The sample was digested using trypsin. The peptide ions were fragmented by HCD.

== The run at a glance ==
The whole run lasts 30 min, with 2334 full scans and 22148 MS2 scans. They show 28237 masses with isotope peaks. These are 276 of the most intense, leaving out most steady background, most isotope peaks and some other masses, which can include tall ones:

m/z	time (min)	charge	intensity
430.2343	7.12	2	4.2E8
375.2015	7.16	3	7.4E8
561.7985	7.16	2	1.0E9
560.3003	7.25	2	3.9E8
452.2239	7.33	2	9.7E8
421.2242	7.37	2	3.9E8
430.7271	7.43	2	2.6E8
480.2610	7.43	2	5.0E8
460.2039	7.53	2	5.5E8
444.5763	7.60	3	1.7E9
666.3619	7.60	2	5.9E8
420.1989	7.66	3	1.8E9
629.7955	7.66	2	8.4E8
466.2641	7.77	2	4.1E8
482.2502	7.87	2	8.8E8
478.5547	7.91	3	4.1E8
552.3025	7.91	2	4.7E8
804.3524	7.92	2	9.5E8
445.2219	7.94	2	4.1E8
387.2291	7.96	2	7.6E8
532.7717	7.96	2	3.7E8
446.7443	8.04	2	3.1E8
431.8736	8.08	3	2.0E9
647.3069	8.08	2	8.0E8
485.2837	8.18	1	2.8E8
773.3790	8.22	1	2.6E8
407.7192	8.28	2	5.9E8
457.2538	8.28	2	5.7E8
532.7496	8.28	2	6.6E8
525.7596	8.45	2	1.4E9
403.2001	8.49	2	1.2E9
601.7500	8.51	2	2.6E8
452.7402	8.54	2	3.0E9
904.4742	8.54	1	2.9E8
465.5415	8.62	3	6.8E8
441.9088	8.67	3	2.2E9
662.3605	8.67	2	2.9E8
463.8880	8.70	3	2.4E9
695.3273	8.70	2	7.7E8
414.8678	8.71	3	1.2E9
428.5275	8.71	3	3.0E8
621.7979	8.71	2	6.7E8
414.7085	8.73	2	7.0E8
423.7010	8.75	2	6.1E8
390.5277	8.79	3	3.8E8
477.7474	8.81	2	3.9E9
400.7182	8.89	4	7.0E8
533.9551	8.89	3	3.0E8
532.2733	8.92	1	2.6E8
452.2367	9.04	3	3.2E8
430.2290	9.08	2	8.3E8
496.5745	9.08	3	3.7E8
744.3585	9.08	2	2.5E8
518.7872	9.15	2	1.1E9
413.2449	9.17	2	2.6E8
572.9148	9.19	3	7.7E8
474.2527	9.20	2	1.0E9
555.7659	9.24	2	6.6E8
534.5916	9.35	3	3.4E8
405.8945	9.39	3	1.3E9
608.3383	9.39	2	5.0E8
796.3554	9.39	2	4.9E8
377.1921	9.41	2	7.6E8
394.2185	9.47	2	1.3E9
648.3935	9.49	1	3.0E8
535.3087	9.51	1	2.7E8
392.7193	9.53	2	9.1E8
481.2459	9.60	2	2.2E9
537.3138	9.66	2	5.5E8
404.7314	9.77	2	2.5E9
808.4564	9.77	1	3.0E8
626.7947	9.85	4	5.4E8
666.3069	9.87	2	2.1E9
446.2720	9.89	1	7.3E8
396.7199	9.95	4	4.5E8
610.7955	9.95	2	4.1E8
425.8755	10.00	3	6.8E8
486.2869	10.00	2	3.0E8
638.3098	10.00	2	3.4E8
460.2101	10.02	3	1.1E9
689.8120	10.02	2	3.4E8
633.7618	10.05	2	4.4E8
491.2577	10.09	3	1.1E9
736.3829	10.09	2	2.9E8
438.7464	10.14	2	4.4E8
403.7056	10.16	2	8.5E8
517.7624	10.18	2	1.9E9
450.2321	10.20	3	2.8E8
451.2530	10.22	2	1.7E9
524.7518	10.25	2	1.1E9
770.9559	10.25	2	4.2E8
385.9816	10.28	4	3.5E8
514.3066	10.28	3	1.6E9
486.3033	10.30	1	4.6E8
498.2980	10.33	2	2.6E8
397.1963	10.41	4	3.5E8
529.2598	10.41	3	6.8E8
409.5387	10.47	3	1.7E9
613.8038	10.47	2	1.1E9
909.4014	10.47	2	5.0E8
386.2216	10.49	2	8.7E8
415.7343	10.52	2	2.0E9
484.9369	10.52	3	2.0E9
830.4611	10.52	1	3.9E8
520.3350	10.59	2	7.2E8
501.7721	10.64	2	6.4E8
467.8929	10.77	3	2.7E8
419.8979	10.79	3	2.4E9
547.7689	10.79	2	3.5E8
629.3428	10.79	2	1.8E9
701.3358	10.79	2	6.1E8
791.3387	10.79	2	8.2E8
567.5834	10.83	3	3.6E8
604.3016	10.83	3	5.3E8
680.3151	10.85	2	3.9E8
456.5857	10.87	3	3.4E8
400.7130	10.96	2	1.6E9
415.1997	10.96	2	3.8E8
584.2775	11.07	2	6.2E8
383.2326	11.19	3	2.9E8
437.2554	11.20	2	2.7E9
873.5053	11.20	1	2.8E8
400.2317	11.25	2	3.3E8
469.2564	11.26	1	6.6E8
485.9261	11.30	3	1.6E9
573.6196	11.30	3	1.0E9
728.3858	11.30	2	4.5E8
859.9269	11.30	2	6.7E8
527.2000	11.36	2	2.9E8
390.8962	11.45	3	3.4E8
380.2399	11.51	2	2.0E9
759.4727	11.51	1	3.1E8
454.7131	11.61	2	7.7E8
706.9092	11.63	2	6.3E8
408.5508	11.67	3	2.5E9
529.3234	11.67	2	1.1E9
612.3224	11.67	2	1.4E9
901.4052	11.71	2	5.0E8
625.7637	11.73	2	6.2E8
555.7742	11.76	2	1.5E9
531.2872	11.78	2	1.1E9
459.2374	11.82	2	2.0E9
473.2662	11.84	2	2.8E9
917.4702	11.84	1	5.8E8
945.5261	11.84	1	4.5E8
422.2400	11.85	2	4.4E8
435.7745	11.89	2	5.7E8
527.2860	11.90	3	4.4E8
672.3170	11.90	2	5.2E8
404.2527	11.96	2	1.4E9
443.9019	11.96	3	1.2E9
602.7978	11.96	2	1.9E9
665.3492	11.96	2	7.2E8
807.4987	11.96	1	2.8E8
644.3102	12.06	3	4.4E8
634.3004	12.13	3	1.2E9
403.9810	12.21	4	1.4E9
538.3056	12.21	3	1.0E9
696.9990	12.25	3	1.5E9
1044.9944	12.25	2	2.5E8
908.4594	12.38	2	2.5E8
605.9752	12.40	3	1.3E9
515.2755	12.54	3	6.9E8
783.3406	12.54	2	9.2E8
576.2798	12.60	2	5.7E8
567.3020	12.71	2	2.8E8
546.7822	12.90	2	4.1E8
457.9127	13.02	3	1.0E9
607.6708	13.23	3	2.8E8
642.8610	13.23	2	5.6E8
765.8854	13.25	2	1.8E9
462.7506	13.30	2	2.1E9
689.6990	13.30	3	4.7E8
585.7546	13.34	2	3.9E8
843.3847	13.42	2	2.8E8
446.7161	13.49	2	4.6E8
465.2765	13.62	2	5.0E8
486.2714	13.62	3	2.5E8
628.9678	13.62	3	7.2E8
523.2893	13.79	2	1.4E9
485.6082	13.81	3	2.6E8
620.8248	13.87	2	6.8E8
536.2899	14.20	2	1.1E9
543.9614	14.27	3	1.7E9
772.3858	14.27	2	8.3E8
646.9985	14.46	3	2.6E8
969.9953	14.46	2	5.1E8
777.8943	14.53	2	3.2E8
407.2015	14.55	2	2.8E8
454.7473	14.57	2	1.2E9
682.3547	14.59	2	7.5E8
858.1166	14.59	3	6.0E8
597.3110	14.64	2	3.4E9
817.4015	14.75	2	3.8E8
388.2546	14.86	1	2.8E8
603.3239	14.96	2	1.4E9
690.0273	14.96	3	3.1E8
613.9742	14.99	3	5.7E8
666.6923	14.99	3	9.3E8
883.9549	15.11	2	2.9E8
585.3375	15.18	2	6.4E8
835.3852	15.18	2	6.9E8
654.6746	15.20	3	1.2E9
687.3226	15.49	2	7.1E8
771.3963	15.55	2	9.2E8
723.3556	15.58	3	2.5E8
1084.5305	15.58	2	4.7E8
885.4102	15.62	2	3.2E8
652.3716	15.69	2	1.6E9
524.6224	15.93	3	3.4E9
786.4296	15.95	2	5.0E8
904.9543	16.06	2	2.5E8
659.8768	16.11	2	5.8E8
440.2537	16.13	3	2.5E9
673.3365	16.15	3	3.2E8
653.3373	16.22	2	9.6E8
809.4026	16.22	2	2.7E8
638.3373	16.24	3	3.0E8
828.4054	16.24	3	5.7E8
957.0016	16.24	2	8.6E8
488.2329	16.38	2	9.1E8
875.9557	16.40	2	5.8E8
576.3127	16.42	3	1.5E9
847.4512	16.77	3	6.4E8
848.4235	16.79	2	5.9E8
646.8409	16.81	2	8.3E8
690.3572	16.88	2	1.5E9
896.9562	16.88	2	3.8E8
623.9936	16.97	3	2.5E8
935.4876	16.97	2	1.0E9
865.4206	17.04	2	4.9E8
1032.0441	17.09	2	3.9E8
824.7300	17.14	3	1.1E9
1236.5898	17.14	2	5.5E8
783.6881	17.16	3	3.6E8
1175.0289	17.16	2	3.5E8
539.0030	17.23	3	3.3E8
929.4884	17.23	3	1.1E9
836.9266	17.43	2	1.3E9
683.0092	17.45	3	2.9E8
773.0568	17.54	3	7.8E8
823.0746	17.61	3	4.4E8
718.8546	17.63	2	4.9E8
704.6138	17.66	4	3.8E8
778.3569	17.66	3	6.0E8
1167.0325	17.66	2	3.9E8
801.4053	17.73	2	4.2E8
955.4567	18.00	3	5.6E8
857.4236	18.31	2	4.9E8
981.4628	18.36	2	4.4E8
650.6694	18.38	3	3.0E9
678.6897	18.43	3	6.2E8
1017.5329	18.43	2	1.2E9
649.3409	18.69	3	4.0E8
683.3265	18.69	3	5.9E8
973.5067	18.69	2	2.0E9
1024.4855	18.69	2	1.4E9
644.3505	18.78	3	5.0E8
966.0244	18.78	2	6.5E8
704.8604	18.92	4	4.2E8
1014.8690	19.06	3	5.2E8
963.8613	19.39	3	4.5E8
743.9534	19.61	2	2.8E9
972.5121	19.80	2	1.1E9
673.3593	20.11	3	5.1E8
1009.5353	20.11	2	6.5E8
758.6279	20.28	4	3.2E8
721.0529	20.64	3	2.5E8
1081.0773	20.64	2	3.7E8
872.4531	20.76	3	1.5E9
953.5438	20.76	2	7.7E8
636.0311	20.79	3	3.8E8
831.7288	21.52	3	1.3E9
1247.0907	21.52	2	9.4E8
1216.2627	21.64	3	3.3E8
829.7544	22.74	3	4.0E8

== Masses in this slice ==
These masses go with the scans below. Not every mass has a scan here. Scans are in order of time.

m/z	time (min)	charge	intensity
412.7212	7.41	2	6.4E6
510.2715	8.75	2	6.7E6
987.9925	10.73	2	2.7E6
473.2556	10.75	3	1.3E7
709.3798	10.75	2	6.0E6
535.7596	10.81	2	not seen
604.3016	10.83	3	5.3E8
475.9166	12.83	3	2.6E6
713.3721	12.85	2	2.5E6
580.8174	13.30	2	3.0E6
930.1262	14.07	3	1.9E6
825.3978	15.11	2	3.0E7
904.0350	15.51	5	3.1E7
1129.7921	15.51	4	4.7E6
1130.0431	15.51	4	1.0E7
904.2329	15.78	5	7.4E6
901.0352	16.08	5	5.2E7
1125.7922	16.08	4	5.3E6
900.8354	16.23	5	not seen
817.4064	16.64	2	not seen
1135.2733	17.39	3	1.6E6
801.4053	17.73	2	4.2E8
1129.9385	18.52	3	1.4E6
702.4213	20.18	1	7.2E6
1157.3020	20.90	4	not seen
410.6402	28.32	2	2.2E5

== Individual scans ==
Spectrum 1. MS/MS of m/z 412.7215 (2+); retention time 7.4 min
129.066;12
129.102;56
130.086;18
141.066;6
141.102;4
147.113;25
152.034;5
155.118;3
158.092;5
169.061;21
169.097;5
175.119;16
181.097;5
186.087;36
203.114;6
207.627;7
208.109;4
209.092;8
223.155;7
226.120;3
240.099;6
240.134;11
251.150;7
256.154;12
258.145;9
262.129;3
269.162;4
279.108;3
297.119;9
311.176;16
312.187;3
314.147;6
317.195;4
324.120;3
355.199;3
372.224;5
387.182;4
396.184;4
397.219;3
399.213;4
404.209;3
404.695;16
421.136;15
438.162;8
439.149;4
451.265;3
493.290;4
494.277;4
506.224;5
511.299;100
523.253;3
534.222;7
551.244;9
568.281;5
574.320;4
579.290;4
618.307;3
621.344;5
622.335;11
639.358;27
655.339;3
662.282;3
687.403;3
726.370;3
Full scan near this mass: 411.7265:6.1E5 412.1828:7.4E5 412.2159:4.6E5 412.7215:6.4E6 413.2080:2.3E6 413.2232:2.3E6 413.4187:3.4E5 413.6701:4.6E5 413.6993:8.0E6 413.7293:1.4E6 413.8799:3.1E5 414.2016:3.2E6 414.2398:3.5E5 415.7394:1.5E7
Possible sequences:
1) GQQPPAAR [95%]
Peak identities: y5 at 511.299, b2 at 186.087, y6 at 639.358, b2-NH3 at 169.061, y1 at 175.119, y5²⁺ at 256.154, y6-NH3 at 622.335, int PAA at 240.134, b3-NH3 at 297.119, y4²⁺ at 207.627, b3 at 314.147, int PA at 169.097, a2 at 158.092, y5-NH3 at 494.277, int PA-CO at 141.102, y3 at 317.195, b6 at 579.290, int QP at 226.120, p-NH3²⁺ at 404.209, y4-NH3 at 397.219

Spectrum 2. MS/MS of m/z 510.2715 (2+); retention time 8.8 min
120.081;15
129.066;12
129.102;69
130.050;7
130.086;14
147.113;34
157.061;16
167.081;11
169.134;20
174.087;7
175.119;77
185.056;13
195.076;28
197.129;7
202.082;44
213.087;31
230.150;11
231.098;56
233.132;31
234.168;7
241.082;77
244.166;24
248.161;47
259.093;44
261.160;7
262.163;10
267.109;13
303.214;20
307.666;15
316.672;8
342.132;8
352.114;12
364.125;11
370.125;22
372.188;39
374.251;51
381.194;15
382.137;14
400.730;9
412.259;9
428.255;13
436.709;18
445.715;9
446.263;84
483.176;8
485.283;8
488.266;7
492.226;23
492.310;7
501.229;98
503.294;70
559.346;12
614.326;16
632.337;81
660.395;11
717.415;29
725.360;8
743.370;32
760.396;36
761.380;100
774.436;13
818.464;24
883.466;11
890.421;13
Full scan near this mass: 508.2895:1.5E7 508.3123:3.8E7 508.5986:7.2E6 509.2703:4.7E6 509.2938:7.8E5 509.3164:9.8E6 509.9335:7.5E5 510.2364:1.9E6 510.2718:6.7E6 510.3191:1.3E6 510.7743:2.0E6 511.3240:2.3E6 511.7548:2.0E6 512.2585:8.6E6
Possible sequences:
1) SNTGTIPTTK [99%]
Peak identities: y4 at 446.263, y1-H2O at 129.102, y2 at 248.161, b2 at 202.082, y1 at 147.113, y7 at 717.415, y8 at 818.464, y1-NH3 at 130.086, y4-H2O at 428.255, b2-NH3 at 185.056, y5 at 559.346, y6 at 660.395, y2-H2O at 230.150, y8-H2O²⁺ at 400.730, a2 at 174.087

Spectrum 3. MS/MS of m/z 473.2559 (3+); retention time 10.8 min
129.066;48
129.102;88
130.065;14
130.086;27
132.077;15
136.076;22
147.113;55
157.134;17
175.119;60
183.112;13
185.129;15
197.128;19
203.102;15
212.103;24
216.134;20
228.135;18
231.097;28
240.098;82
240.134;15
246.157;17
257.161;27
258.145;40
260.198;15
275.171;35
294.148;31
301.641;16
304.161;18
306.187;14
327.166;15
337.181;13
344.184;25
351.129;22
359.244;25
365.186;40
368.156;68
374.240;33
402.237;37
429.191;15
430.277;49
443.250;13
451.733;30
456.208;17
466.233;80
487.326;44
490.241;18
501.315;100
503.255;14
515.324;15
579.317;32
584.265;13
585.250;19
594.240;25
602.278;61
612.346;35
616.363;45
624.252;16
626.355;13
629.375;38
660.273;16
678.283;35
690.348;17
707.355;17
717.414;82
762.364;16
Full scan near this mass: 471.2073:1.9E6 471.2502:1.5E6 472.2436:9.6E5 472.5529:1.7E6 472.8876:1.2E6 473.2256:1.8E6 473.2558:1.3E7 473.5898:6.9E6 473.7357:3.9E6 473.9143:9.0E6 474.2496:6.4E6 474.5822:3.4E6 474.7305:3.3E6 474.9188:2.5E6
Possible sequences:
1) SKEQEVTELVQK [99%]
Peak identities: y1-H2O at 129.102, y6 at 717.414, b5 at 602.278, y1 at 147.113, y5 at 616.363, y4 at 487.326, y2-NH3 at 258.145, y2 at 275.171, y3 at 374.240, y1-NH3 at 130.086, y2-H2O at 257.161, int TEL at 344.184, b2 at 216.134, b5-NH3 at 585.250, b4-NH3 at 456.208, b5²⁺ at 301.641, b3-H2O at 327.166, b5-H2O at 584.265, int VTEL at 443.250

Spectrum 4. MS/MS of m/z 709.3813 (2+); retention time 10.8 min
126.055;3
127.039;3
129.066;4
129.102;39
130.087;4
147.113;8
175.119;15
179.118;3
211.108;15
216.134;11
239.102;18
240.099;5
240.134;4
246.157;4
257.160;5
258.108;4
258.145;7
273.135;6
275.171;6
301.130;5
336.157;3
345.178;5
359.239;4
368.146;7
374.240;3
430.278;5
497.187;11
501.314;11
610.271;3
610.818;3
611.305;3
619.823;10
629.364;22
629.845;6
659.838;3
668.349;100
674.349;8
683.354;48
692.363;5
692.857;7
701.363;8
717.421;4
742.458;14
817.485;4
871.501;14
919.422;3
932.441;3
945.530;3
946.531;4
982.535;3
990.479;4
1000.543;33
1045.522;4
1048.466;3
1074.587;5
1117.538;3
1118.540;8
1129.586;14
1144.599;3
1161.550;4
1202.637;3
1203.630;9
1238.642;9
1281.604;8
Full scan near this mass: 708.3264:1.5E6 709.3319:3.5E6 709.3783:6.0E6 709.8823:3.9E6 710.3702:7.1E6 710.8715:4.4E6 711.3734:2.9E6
Same neutral mass as scan 3, in a different charge state and at about the same time. Recurring here: that scan's b2, y1, y2, y3 and y6.
Possible sequences:
1) SKEQEVTELVQK [90%]
Peak identities: y1-H2O at 129.102, b2 at 216.134, y1 at 147.113, y2-NH3 at 258.145, y2 at 275.171, b3 at 345.178, y2-H2O at 257.160, y1-NH3 at 130.087, y6 at 717.421, y3 at 374.240, y10 at 1202.637, y8 at 945.530

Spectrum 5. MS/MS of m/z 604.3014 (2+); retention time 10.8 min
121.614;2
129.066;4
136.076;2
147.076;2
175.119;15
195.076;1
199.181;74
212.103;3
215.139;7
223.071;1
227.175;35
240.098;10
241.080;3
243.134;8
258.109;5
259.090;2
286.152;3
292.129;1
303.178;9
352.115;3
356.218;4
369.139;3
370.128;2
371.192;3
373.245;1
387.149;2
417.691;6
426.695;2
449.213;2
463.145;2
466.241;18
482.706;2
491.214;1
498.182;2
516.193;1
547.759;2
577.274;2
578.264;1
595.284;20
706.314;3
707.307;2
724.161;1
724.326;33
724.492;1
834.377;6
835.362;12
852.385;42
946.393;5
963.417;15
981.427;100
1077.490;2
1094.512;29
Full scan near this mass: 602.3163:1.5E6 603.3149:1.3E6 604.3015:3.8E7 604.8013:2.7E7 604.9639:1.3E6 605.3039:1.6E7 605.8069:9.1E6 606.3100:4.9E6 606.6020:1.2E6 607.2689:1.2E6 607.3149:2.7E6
Possible sequences: no reliable match

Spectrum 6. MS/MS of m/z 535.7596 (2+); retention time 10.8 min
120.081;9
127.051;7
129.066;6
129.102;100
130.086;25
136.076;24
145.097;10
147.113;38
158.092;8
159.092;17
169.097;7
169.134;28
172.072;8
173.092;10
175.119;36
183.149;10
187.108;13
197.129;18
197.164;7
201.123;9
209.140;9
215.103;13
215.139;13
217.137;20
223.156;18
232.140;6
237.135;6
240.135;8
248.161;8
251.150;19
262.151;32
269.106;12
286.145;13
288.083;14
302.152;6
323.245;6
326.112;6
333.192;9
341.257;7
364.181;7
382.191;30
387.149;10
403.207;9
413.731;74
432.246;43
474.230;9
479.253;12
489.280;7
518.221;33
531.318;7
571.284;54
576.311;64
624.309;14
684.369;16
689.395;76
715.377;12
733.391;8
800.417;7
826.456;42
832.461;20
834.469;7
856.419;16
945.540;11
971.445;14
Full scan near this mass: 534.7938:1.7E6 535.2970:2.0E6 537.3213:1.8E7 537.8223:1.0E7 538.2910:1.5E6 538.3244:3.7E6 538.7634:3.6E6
Possible sequences:
1) VDGDLPPDSR [99%]
Peak identities: y5 at 571.284, y1 at 175.119, y2 at 262.151, y6 at 684.369, y8 at 856.419, y9 at 971.445, y5²⁺ at 286.145, b2 at 215.103, a2 at 187.108, b4 at 387.149, y4 at 474.230, y1-NH3 at 158.092

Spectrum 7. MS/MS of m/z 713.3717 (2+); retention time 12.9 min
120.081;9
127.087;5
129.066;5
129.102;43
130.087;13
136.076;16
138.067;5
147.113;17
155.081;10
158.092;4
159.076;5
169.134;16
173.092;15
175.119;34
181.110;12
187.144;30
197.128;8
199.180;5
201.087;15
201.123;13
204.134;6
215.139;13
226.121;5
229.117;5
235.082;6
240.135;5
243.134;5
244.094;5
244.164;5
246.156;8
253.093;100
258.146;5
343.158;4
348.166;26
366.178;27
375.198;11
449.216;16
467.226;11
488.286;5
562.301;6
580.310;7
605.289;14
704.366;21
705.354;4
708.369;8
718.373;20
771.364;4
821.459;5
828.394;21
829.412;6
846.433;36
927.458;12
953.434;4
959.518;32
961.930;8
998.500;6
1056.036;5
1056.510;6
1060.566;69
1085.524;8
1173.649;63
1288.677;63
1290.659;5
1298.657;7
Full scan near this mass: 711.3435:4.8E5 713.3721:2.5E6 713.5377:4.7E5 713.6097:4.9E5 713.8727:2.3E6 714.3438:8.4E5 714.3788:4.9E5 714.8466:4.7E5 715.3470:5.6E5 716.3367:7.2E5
Possible sequences:
1) HDITLQLTEAER [99%]
Peak identities: b2 at 253.093, y9 at 1060.566, y11 at 1288.677, y10 at 1173.649, y7 at 846.433, y1 at 175.119, y8 at 959.518, int IT-CO at 187.144, b3 at 366.178, b3-H2O at 348.166, p-H2O²⁺ at 704.366, y6 at 718.373, b4-H2O at 449.216, int EA at 201.087, int EA-CO at 173.092, y5 at 605.289, int IT at 215.139, int DI-CO at 201.123, y3 at 375.198, b4 at 467.226, b6 at 708.369, int IT-H2O at 197.128, b5 at 580.310, b5-H2O at 562.301, y7-NH3 at 829.412, b2-H2O at 235.082, int DI at 229.117, b7 at 821.459, y1-NH3 at 158.092
Probably co-isolated: VDQSAVGFEYQGK, 2+, precursor 714.34. Ions: y1 at 147.113, y2 at 204.134, y6 at 771.364, y7 at 828.394, y8 at 927.458, y9 at 998.500, y10 at 1085.524

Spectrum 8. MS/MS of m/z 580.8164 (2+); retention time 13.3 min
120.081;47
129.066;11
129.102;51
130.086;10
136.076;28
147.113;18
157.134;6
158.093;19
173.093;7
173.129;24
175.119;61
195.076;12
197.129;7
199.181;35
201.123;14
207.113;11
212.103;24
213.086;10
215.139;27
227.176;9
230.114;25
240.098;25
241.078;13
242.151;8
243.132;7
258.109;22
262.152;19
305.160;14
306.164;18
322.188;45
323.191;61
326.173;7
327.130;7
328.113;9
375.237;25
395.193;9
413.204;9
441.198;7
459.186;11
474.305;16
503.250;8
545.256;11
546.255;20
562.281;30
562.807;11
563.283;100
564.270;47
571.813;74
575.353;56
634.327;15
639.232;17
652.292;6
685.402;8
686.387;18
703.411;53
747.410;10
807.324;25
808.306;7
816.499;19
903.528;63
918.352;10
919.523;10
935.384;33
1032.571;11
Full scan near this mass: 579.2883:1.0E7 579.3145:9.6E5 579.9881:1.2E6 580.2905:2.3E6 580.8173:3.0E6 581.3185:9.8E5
Possible sequences:
1) QESLQTVLSR [99%]
Peak identities: p-H2O²⁺ at 571.813, y8 at 903.528, y1 at 175.119, y5 at 575.353, y6 at 703.411, b2-H2O at 240.098, y3 at 375.237, a2 at 230.114, b2 at 258.109, y2 at 262.152, y1-NH3 at 158.093, y7 at 816.499, y6-NH3 at 686.387, y4 at 474.305, y9 at 1032.571, b3-NH3 at 328.113, y6-H2O at 685.402, b3-H2O at 327.130, b4-NH3 at 441.198

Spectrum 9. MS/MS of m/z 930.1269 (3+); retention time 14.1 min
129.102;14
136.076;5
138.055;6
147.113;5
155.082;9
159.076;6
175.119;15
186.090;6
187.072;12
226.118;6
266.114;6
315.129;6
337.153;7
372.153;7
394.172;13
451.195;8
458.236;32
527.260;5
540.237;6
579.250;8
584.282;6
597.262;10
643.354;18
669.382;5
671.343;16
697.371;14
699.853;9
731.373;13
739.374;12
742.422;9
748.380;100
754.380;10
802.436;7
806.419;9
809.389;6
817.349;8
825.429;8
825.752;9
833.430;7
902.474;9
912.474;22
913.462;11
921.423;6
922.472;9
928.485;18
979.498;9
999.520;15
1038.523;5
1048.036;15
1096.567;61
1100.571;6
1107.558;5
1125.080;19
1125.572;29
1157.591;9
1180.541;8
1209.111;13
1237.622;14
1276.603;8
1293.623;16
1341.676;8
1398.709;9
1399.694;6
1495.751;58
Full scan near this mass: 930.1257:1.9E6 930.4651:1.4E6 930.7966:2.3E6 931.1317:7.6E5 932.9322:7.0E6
Possible sequences:
1) GEQGPAGPPGFQGLPGPSGTAGEVGKPGER [99%]
Peak identities: y16²⁺ at 748.380, y23²⁺ at 1096.567, y16 at 1495.751, y4 at 458.236, y24²⁺ 13C at 1125.572, y24²⁺ at 1125.080, y9 at 928.485, y6 at 643.354, b14 at 1293.623, y14²⁺ at 671.343, y22²⁺ at 1048.036, y10 at 999.520, y1 at 175.119, y27²⁺ at 1237.622, y26²⁺ at 1209.111, y16-H2O²⁺ at 739.374, b2 at 187.072, b7 at 597.262, y7 at 742.422, y12 at 1157.591, int GP at 155.082, y15²⁺ at 699.853, y15 at 1398.709, y14 at 1341.676, b13 at 1180.541, b14-NH3 at 1276.603, b7-H2O at 579.250, b5-H2O at 451.195, y18²⁺ at 833.430, b4 at 372.153, int GPA at 226.118, int PPGFQG at 584.282, int QG at 186.090, y11 at 1100.571, b6 at 540.237, a2 at 159.076, b3 at 315.129, int PPGFQ at 527.260

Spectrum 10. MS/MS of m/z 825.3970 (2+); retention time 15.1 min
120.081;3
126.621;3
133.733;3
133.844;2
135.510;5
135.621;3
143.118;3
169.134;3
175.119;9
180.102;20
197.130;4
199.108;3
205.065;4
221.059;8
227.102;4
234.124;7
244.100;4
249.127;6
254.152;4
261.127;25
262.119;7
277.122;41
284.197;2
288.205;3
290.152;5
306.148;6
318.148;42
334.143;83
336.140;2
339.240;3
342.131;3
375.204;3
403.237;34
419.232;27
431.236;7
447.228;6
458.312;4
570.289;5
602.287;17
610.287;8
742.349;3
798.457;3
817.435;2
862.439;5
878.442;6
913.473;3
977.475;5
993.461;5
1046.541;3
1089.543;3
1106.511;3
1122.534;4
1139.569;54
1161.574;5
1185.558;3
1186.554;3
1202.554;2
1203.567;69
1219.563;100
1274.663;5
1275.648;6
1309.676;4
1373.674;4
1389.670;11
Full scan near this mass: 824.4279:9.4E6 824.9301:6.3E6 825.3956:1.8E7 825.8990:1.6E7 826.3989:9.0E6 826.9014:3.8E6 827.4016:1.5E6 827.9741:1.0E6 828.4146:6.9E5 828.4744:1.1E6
Possible sequences:
1) IM[Dioxidation]GIPEDEQM[Oxidation]GLLR [85%]
Peak identities: b3 at 334.143, y10 at 1203.567, y10-CH4SO at 1139.569, int M[Oxidation]GL at 318.148, b2 at 277.122, a4 at 419.232, y10²⁺ at 602.287, y1 at 175.119, a3 at 306.148, a2 at 249.127, b4 at 447.228, y8 at 977.475, y7 at 862.439, y10-CH4SO²⁺ at 570.289, y12-CH4SO at 1309.676, y12 at 1373.674, y4 at 458.312, y8-CH4SO at 913.473, y10-H2O 13C at 1186.554, y10-H2O at 1185.558, y9 at 1106.511, int PED at 342.131, y2 at 288.205, int GLL at 284.197

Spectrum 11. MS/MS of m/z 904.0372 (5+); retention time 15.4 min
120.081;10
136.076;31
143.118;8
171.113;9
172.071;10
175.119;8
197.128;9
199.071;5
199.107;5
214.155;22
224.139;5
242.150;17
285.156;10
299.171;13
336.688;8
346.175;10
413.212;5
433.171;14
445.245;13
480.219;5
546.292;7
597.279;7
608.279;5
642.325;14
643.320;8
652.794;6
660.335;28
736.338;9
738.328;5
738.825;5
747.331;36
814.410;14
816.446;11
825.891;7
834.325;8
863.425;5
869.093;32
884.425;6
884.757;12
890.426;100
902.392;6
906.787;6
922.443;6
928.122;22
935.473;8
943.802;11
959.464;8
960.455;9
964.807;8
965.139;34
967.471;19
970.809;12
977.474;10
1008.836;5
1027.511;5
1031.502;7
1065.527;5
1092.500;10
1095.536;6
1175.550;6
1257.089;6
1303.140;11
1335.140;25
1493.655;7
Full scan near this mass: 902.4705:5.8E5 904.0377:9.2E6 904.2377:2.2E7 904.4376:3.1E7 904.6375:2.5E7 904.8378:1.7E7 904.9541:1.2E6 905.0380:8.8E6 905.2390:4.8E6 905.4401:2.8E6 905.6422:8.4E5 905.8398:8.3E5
Possible sequences:
1) TPFVTNPGYDTENGIQLPGTSHQQPSVGQQM[Oxidation]IFEEHGFRR [95%]
Peak identities: y23³⁺ at 890.426, Imm-Y at 136.076, b6 at 660.335, y23²⁺ at 1335.140, y24³⁺ at 928.122, int IQ-CO at 214.155, y16²⁺ at 967.471, int IQ at 242.150, b8 at 814.410, int PGYD at 433.171, b6-H2O at 642.325, b4 at 445.245, int GIQ at 299.171, y25³⁺ at 970.809, y23-CH4SO²⁺ at 1303.140, b3 at 346.175, b9 at 977.474, int NGI at 285.156, b10 at 1092.500, Imm-F at 120.081, int NG at 172.071, a2 at 171.113, b9-NH3 at 960.455, y1 at 175.119, b9-H2O at 959.464, y16-CH4SO²⁺ at 935.473, y5²⁺ at 336.688, b5 at 546.292, y17²⁺ at 1031.502, y13²⁺ at 825.891, b14 at 1493.655, y18²⁺ at 1095.536, int PGTSHQ at 608.279, int PGTSH at 480.219, y27³⁺ at 1027.511, b2 at 199.107, int NGIQ at 413.212, y28³⁺ at 1065.527

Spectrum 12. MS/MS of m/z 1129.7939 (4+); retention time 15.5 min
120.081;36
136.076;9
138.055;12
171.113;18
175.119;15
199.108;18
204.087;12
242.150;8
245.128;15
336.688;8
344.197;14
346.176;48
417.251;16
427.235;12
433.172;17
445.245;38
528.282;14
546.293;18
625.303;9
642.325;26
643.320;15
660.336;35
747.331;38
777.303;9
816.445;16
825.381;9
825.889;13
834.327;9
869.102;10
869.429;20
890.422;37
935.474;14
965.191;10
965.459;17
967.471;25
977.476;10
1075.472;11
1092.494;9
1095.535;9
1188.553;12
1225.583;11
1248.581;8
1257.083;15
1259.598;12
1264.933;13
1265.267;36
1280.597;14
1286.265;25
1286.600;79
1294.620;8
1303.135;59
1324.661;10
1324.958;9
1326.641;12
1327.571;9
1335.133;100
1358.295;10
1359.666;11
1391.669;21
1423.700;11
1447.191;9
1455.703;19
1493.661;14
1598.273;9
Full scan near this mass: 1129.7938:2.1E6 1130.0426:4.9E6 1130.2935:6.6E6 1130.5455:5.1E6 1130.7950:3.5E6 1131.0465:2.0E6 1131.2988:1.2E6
The same neutral mass as scan 11, at another charge and at about the same time. Shared peaks include that scan's b14, y1, y5²⁺, y13²⁺, y16²⁺, y18²⁺, y23²⁺ and y23³⁺.
Possible sequences:
1) TPFVTNPGYDTENGIQLPGTSHQQPSVGQQM[Oxidation]IFEEHGFRR [80%]
2) PTFVTNPGYDTENGIQLPGTSHQQPSVGQQM[Oxidation]IFEEHGFRR [10%]
Peak identities (first sequence): y23²⁺ at 1335.133, y22²⁺ at 1286.600, y23-CH4SO²⁺ at 1303.135, b3 at 346.176, b4 at 445.245, y23³⁺ at 890.422, Imm-F at 120.081, b6 at 660.336, b6-H2O at 642.325, y34³⁺ at 1286.265, y16²⁺ at 967.471, y24²⁺ at 1391.669, y25²⁺ at 1455.703, b5 at 546.293, b2 at 199.108, a2 at 171.113, int PGYD at 433.172, a4 at 417.251, int PF at 245.128, y1 at 175.119, b5-H2O at 528.282, int PFV at 344.197, y16-CH4SO²⁺ at 935.474, b14 at 1493.661, y13²⁺ at 825.889, b4-H2O at 427.235, b10-NH3 at 1075.472, y25-CH4SO²⁺ at 1423.700, b9 at 977.476, b10 at 1092.494, y25-NH3²⁺ at 1447.191, y18²⁺ at 1095.535, Imm-Y at 136.076, int IQ at 242.150, y5²⁺ at 336.688

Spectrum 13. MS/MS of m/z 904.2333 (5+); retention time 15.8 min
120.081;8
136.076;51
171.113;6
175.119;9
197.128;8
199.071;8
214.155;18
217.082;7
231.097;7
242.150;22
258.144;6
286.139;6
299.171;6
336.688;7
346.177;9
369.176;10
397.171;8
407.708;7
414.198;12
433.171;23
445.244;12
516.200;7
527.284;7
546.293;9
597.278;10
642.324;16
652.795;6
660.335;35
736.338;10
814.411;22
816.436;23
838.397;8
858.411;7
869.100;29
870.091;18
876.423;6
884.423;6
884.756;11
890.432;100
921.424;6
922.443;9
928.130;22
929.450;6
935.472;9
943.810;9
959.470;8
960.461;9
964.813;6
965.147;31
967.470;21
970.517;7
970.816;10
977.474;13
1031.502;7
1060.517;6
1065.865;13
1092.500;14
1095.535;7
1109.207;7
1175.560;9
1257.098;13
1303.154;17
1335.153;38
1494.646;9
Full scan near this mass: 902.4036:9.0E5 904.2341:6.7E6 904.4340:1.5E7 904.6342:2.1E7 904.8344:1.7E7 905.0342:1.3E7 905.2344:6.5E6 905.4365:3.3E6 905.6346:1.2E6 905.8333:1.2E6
Compared with scan 11, the neutral mass is about 0.98 Da heavier. Shared peaks include scan 11's y5²⁺, y16²⁺, y17²⁺, y18²⁺, y23²⁺, y23³⁺, y24³⁺ and y25³⁺. Moved by the same mass, divided by the ion's charge: scan 11's b14 to 1494.646, y28³⁺ to 1065.865.
Possible sequences:
1) TPFVTNPGYDTEN[Deamidated]GIQLPGTSHQQPSVGQQM[Oxidation]IFEEHGFRR [55%]
2) TPFVTNPGYDTENGIQLPGTSHQQPSVGQQM[Oxidation]IFEEHGFRR via the M+1 peak [25%]
3) TPFVTNPGYDTENGIQLPGTSHQQP[Oxidation]SVGQQMIFEEHGFRR via the M+1 peak [5%]
Peak identities (first sequence): y23³⁺ at 890.432, Imm-Y at 136.076, y23²⁺ at 1335.153, b6 at 660.335, int PGYD at 433.171, b8 at 814.411, int IQ at 242.150, y24³⁺ at 928.130, y16²⁺ at 967.470, int IQ-CO at 214.155, b6-H2O at 642.324, b10 at 1092.500, y28³⁺ at 1065.865, b9 at 977.474, int N[Deamidated]GIQ at 414.198, b4 at 445.244, y25³⁺ at 970.816, y1 at 175.119, y16-CH4SO²⁺ at 935.472, b14 at 1494.646, b3 at 346.177, b5 at 546.293, Imm-F at 120.081, b9-H2O at 959.470, int DT-H2O at 199.071, y5²⁺ at 336.688, int DT at 217.082, y17²⁺ at 1031.502, y18²⁺ at 1095.535, int TE at 231.097, int GIQ at 299.171, a2 at 171.113, int N[Deamidated]GI at 286.139

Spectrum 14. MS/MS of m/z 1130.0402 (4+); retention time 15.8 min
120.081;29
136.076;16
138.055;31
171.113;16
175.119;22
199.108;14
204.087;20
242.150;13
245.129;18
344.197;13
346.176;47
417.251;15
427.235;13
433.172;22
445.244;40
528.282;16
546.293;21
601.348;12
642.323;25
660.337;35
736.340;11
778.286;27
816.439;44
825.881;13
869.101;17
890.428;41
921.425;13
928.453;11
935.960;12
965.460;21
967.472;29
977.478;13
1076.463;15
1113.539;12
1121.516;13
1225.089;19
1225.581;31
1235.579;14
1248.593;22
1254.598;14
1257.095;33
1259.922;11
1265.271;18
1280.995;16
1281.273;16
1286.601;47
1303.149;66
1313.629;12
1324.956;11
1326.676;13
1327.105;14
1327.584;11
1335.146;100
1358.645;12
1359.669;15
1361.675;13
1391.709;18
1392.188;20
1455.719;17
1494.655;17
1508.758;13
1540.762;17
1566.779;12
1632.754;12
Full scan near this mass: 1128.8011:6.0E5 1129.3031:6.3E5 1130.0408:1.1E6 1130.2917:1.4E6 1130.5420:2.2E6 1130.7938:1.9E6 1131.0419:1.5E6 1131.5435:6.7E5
Possible sequences:
1) TPFVTNPGYDTENGIQLPGTSHQQPSVGQQM[Oxidation]IFEEHGFRR via the M+1 peak [40%]
2) TPFVTNPGYDTEN[Deamidated]GIQLPGTSHQQPSVGQQM[Oxidation]IFEEHGFRR [40%]
3) TPFVTNPGYDTENGIQLPGTSHQQPSVGQQMIFEEH[Oxidation]GFRR via the M+1 peak [5%]
Peak identities (first sequence): y23²⁺ at 1335.146, b3 at 346.176, y22²⁺ at 1286.601, y23³⁺ at 890.428, b4 at 445.244, b6 at 660.337, y16²⁺ at 967.472, Imm-F at 120.081, b6-H2O at 642.323, y1 at 175.119, int PGYD at 433.172, b5 at 546.293, int PF at 245.129, y27²⁺ at 1540.762, y25²⁺ at 1455.719, b5-H2O at 528.282, a2 at 171.113, Imm-Y at 136.076, a4 at 417.251, b2 at 199.108, b9 at 977.478, int IQ at 242.150, int PFV at 344.197, y27-CH4SO²⁺ at 1508.758, b4-H2O at 427.235

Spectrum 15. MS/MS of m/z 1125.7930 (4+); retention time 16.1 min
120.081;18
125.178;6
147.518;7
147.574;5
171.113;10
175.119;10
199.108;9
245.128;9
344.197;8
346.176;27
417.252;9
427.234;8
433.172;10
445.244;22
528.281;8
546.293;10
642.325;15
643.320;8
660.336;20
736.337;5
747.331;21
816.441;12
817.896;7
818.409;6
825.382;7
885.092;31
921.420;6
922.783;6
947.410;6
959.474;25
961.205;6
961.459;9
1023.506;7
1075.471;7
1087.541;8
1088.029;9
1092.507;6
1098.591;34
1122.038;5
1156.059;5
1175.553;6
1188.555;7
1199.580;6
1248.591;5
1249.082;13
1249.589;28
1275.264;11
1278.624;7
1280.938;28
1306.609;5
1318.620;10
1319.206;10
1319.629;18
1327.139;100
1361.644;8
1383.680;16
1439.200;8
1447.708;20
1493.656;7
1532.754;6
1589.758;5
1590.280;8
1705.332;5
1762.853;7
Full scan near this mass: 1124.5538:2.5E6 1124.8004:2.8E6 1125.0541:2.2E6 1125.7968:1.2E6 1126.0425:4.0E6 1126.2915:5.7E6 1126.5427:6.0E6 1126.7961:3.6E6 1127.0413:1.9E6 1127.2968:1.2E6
Compared with scan 11, the neutral mass is about 16.01 Da lighter. The peaks in common include scan 11's b2, b3, b4, b5, b6, b10, b14 and y1. Moved by the same mass, divided by the ion's charge: scan 11's y13²⁺ to 817.896, y16²⁺ to 959.474, y17²⁺ to 1023.506, y18²⁺ to 1087.541, y23²⁺ to 1327.139.
Possible sequences:
1) TPFVTNPGYDTENGIQLPGTSHQQPSVGQQMIFEEHGFRR [98%]
Peak identities: y23²⁺ at 1327.139, y23³⁺ at 885.092, y34³⁺ at 1280.938, b3 at 346.176, y16²⁺ at 959.474, b4 at 445.244, b6 at 660.336, y25²⁺ at 1447.708, Imm-F at 120.081, y24²⁺ at 1383.680, b6-H2O at 642.325, int PGYD at 433.172, b5 at 546.293, a2 at 171.113, y1 at 175.119, y23-NH3²⁺ at 1318.620, int PF at 245.128, b2 at 199.108, a4 at 417.252, y25-NH3²⁺ at 1439.200, y18²⁺ at 1087.541, int PFV at 344.197, b4-H2O at 427.234, b5-H2O at 528.281, b14 at 1493.656, b10-NH3 at 1075.471, y17²⁺ at 1023.506, y13²⁺ at 817.896, y27²⁺ at 1532.754, y24³⁺ at 922.783, b10 at 1092.507, y20²⁺ at 1199.580, y33³⁺ at 1248.591, y19²⁺ at 1156.059

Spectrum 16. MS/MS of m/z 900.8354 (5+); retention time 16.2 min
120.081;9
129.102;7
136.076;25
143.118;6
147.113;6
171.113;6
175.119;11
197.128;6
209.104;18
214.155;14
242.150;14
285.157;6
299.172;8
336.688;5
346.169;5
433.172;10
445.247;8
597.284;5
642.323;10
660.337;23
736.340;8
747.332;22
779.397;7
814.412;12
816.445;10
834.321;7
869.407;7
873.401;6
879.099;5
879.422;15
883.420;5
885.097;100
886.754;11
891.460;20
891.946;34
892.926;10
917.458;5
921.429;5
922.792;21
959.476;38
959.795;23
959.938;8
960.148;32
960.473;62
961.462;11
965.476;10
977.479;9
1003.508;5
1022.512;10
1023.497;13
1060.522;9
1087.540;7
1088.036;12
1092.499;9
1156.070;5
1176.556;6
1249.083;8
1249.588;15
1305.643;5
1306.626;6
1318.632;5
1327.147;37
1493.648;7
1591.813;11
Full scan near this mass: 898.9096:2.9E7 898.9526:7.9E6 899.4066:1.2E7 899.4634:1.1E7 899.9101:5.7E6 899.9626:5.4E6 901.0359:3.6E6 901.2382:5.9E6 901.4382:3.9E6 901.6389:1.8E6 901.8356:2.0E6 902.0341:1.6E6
The same neutral mass as scan 15, at another charge and at about the same time. The peaks in common include scan 15's y1, y16²⁺, y17²⁺, y18²⁺, y19²⁺, y23²⁺, y23³⁺ and y24³⁺.
Possible sequences:
1) TPFVTNPGYDTENGIQLPGTSHQQPSVGQQMIFEEHGFRR [90%]
Peak identities: y23³⁺ at 885.097, y16²⁺ at 959.476, y23²⁺ at 1327.147, Imm-Y at 136.076, b6 at 660.337, y24³⁺ at 922.792, int IQ at 242.150, int IQ-CO at 214.155, y17²⁺ at 1023.497, y18²⁺ 13C at 1088.036, b8 at 814.412, y1 at 175.119, b6-H2O at 642.323, y25³⁺ at 965.476, int PGYD at 433.172, Imm-F at 120.081, b9 at 977.479, b10 at 1092.499, int GIQ at 299.172, b4 at 445.247, y18²⁺ at 1087.540, b14 at 1493.648, int NGI at 285.157, a2 at 171.113, y19²⁺ at 1156.070, y5²⁺ at 336.688, y23-NH3²⁺ at 1318.632

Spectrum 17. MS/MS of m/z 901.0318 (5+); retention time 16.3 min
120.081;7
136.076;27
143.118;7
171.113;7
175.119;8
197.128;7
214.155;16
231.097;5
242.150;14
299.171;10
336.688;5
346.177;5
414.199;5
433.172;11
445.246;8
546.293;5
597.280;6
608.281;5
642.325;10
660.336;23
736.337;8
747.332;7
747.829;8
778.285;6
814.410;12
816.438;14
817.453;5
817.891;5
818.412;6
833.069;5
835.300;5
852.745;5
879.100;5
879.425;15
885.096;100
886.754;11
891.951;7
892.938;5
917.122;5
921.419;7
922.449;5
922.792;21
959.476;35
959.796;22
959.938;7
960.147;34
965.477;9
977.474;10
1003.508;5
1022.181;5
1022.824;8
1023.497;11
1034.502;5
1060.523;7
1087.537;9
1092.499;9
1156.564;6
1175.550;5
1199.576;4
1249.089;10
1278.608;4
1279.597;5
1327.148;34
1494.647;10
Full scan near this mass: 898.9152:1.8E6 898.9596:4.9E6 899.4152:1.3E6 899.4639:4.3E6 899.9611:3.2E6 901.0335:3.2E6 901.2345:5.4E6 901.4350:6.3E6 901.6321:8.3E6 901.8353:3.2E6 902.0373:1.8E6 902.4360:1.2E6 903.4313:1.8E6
Against scan 15, this peptide measures about 0.98 Da heavier. Recurring here: that scan's y13²⁺, y16²⁺, y17²⁺, y18²⁺, y20²⁺, y23²⁺, y23³⁺ and y24³⁺. Shifted by that mass: that scan's b14 to 1494.647.
Possible sequences:
1) TPFVTNPGYDTEN[Deamidated]GIQLPGTSHQQPSVGQQMIFEEHGFRR [70%]
2) TPFVTNPGYDTENGIQLPGTSHQQPSVGQQMIFEEHGFRR via the M+1 peak [10%]
3) TPFVTNPGYDTENGIQ[Deamidated]LPGTSHQQPSVGQQMIFEEHGFRR [5%]
Peak identities (first sequence): y23³⁺ at 885.096, y16²⁺ at 959.476, y23²⁺ at 1327.148, Imm-Y at 136.076, b6 at 660.336, y24³⁺ at 922.792, int IQ-CO at 214.155, int IQ at 242.150, b8 at 814.410, y17²⁺ at 1023.497, int PGYD at 433.172, b14 at 1494.647, b6-H2O at 642.325, int GIQ at 299.171, b9 at 977.474, y25³⁺ at 965.477, y18²⁺ at 1087.537, b10 at 1092.499, b4 at 445.246, y1 at 175.119, y28³⁺ at 1060.523, Imm-F at 120.081, a2 at 171.113, y5²⁺ at 336.688, b3 at 346.177, int PGTSHQ at 608.281, b5 at 546.293, y13²⁺ at 817.891, y27³⁺ at 1022.181, int TE at 231.097, y22³⁺ at 852.745, y31³⁺ at 1175.550, int N[Deamidated]GIQ at 414.199, y22²⁺ at 1278.608, y20²⁺ at 1199.576

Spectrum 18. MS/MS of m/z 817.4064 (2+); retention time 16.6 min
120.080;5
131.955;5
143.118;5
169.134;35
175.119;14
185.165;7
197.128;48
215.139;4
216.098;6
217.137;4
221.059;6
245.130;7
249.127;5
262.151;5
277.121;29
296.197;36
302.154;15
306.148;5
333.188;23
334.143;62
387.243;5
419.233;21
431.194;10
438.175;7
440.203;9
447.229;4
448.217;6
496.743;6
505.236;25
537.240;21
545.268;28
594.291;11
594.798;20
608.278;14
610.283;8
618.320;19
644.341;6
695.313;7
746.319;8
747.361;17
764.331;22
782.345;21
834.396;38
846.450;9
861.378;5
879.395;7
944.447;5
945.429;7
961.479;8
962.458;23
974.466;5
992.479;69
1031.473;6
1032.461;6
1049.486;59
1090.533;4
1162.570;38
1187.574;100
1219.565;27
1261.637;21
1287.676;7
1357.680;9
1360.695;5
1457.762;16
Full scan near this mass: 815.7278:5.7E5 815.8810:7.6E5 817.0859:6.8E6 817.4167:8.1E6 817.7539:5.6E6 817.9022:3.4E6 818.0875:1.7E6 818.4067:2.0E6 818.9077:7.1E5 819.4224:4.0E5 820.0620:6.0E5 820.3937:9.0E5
Against scan 10, this peptide measures about 15.98 Da lighter. Recurring here: that scan's b2, b3, b4 and y1. Moved by the same mass, divided by the ion's charge: scan 10's y7 to 846.450, y8 to 961.479, y10 to 1187.574, y10²⁺ to 594.291, y12 to 1357.680.
Possible sequences:
1) IM[Dioxidation]GIPEDEQMGLLR [85%]
Peak identities: y10 at 1187.574, b3 at 334.143, b2 at 277.121, a4 at 419.233, int MGL at 302.154, y1 at 175.119, y10²⁺ at 594.291, int M[Dioxidation]GIP at 431.194, y12 at 1357.680, y7 at 846.450, y8 at 961.479, a2 at 249.127, a3 at 306.148, y8-NH3 at 944.447, b4 at 447.229

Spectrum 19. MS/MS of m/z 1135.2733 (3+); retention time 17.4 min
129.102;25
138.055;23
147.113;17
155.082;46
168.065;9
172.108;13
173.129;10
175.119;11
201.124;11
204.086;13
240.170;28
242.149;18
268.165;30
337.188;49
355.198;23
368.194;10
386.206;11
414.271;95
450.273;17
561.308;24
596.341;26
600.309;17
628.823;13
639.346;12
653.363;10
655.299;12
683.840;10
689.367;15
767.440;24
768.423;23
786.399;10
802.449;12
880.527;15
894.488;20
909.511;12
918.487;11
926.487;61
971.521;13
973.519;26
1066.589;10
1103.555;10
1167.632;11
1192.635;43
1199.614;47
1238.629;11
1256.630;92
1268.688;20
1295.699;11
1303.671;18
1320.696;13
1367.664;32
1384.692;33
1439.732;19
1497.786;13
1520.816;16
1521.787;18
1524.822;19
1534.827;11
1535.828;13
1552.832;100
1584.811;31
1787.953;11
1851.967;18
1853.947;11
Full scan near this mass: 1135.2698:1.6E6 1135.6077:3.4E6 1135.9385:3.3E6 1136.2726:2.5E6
Possible sequences:
1) GSLGATGELKGPSIGGGLPGISIQGPEGNLQM[Oxidation]PGIK [90%]
Peak identities: b18 at 1552.832, y4 at 414.271, y12 at 1256.630, y18²⁺ at 926.487, y11 at 1199.614, int GP at 155.082, y12-CH4SO at 1192.635, y13 at 1384.692, y13-NH3 at 1367.664, y15 at 1584.811, int GLP at 268.165, int PGISIQ at 596.341, y9 at 973.519, y1-H2O at 129.102, y5 at 561.308, int GPSI at 355.198, y18-CH4SO²⁺ at 894.488, b14 at 1268.688, y18 at 1851.967, int IQ at 242.149, y1 at 147.113, y11²⁺ at 600.309, y15-CH4SO at 1520.816, y6 at 689.367, b11 at 971.521, y13-CH4SO at 1320.696, y12²⁺ at 628.823, b18-H2O 13C at 1535.828, y14 at 1497.786, y7 at 802.449, b8-H2O at 655.299, b18-H2O at 1534.827, y12-H2O at 1238.629, int SL at 201.124, b5 at 386.206, b9 at 786.399, b5-H2O at 368.194, int SL-CO at 173.129, y13-H2O²⁺ at 683.840

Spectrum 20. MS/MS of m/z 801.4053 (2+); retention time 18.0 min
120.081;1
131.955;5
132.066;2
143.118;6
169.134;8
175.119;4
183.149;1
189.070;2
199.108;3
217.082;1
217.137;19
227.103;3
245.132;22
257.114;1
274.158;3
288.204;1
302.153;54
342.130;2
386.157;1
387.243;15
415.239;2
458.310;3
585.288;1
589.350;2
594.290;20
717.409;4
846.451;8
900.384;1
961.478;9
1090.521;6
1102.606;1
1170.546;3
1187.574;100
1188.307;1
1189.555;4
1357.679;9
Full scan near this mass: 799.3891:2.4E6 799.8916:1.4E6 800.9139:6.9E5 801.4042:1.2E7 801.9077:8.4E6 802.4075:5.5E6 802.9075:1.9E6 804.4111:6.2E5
Compared with scan 18, this peptide measures about 32.00 Da lighter. The peaks in common include that scan's y1, y7, y8, y10, y10²⁺ and y12.
Possible sequences:
1) IMGIPEDEQMGLLR [99%]
Peak identities: y10 at 1187.574, b3 at 302.153, b2 at 245.132, y10²⁺ at 594.290, a2 at 217.137, a4 at 387.243, y12 at 1357.679, y8 at 961.478, y7 at 846.451, y9 at 1090.521, y1 at 175.119, y6 at 717.409, int PE at 227.103, y4 at 458.310, a3 at 274.158, int PE-CO at 199.108, y10-NH3 at 1170.546, b4 at 415.239, y5 at 589.350, int PED at 342.130, int MG at 189.070, y10-H2O²⁺ at 585.288, y2 at 288.204

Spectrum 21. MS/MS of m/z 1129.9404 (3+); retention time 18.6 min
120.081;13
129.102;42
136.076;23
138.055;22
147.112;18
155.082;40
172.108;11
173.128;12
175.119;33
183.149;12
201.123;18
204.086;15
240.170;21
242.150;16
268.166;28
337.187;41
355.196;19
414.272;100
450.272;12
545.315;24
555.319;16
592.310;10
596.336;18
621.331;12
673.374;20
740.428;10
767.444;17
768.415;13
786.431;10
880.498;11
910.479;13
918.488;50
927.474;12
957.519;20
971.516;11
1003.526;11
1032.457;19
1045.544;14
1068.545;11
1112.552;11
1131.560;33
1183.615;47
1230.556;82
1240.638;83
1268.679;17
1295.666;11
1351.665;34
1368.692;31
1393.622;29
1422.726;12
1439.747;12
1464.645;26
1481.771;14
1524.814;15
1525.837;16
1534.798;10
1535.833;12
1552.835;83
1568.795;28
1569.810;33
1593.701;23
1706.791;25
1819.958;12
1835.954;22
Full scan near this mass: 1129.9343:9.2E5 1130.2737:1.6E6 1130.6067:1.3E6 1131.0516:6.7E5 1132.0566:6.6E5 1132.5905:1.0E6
Compared with scan 19, the neutral mass is about 16.00 Da lighter. Recurring here: that scan's b11, b14, b18, y1 and y4. Moved by the same mass, divided by the ion's charge: scan 19's y5 to 545.315, y6 to 673.374, y9 to 957.519, y11 to 1183.615, y11²⁺ to 592.310.
Possible sequences:
1) GSLGATGELKGPSIGGGLPGISIQGPEGNLQMPGIK [90%]
Peak identities: y4 at 414.272, y12 at 1240.638, b18 at 1552.835, y18²⁺ at 918.488, y11 at 1183.615, y1-H2O at 129.102, y6²⁺ at 337.187, int GP at 155.082, y13-NH3 at 1351.665, y15 13C at 1569.810, y13 at 1368.692, int GLP at 268.166, y15 at 1568.795, y5 at 545.315, y18 at 1835.954, y9 at 957.519, y6 at 673.374, int GPSI at 355.196, int SL at 201.123, int PGISIQ at 596.336, y1 at 147.112, b14 at 1268.679, int IQ at 242.150, y14 at 1481.771, b18-NH3²⁺ at 768.415, b17-NH3 at 1422.726, b18-NH3 at 1535.833, int SL-CO at 173.128, b17 at 1439.747, b21 at 1819.958, y10-H2O at 1068.545, b11 at 971.516, y20²⁺ at 1003.526, b18-H2O at 1534.798, y11²⁺ at 592.310

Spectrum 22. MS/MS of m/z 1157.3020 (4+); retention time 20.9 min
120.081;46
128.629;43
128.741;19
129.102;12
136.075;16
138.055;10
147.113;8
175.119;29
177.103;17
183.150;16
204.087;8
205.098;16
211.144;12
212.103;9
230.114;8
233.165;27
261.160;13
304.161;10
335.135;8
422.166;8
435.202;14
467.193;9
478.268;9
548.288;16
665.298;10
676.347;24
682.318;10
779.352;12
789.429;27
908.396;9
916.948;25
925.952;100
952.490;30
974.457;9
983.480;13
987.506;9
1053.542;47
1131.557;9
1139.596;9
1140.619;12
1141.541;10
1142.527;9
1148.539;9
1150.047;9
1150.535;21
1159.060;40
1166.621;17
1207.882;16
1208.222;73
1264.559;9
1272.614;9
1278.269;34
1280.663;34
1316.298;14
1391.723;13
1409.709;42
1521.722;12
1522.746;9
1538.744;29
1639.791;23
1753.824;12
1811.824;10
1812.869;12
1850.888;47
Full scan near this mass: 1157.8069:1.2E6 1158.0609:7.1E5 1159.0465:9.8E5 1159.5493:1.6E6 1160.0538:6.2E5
Possible sequences:
1) RGLFDEEMNEILTDPSDDTKGFFDPNTEENLTYLQLMER via the M+3 peak [75%]
2) RGLFDEEMN[Deamidated]EILTDPSDDTKGFFDPNTEENLTYLQLMER via the M+2 peak [10%]
Peak identities (first sequence): y15²⁺ at 925.952, y8 at 1053.542, y15 at 1850.888, Imm-F at 120.081, y11 at 1409.709, y19²⁺ at 1159.060, y10 at 1280.663, y7 at 952.490, y12 at 1538.744, y1 at 175.119, int LF-CO at 233.165, y6 at 789.429, y15-H2O²⁺ at 916.948, y5 at 676.347, y13 at 1639.791, y19-NH3²⁺ at 1150.535, y9 at 1166.621, int GF-CO at 177.103, y4 at 548.288, int GF at 205.098, Imm-Y at 136.075, y3 at 435.202, y16²⁺ at 983.480, int LF at 261.160, y11-H2O at 1391.723, y14 at 1753.824, y12-NH3 at 1521.722, y2 at 304.161, int GFFD at 467.193, y19-H2O²⁺ at 1150.047, y16-H2O²⁺ at 974.457, int PN at 212.103

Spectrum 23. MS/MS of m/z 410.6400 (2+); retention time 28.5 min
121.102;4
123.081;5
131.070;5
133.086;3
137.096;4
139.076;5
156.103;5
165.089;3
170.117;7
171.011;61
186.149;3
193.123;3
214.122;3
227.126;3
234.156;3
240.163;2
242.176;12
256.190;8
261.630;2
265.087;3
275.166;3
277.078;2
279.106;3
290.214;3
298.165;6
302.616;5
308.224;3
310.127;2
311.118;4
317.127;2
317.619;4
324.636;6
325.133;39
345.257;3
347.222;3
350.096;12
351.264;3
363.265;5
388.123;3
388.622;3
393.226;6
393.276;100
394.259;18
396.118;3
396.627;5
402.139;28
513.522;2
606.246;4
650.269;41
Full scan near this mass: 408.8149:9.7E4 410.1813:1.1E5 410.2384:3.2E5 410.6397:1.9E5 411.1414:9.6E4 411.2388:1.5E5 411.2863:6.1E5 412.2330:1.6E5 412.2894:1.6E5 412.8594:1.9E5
Possible sequences: unknown

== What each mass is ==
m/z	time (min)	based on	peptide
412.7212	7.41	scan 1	GQQPPAAR
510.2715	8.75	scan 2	SNTGTIPTTK
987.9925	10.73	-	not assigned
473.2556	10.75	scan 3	SKEQEVTELVQK
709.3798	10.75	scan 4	SKEQEVTELVQK
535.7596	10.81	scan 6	VDGDLPPDSR
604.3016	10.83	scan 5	not assigned
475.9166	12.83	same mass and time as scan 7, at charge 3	HDITLQLTEAER
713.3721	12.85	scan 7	HDITLQLTEAER
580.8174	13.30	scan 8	QESLQTVLSR
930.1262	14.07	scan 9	GEQGPAGPPGFQGLPGPSGTAGEVGKPGER
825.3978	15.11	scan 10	IM[Dioxidation]GIPEDEQM[Oxidation]GLLR
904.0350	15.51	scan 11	TPFVTNPGYDTENGIQLPGTSHQQPSVGQQM[Oxidation]IFEEHGFRR
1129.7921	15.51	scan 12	TPFVTNPGYDTENGIQLPGTSHQQPSVGQQM[Oxidation]IFEEHGFRR (uncertain)
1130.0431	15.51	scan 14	TPFVTNPGYDTENGIQLPGTSHQQPSVGQQM[Oxidation]IFEEHGFRR via the M+1 peak (modification uncertain)
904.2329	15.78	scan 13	TPFVTNPGYDTEN[Deamidated]GIQLPGTSHQQPSVGQQM[Oxidation]IFEEHGFRR (modification uncertain)
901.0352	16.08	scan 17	TPFVTNPGYDTEN[Deamidated]GIQLPGTSHQQPSVGQQMIFEEHGFRR (modification uncertain)
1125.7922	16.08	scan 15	TPFVTNPGYDTENGIQLPGTSHQQPSVGQQMIFEEHGFRR
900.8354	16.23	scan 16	TPFVTNPGYDTENGIQLPGTSHQQPSVGQQMIFEEHGFRR
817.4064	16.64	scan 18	IM[Dioxidation]GIPEDEQMGLLR
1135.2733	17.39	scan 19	GSLGATGELKGPSIGGGLPGISIQGPEGNLQM[Oxidation]PGIK
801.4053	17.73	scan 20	IMGIPEDEQMGLLR
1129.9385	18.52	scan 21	GSLGATGELKGPSIGGGLPGISIQGPEGNLQMPGIK
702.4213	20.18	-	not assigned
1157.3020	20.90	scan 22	RGLFDEEMNEILTDPSDDTKGFFDPNTEENLTYLQLMER via the M+3 peak (uncertain)
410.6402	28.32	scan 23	not assigned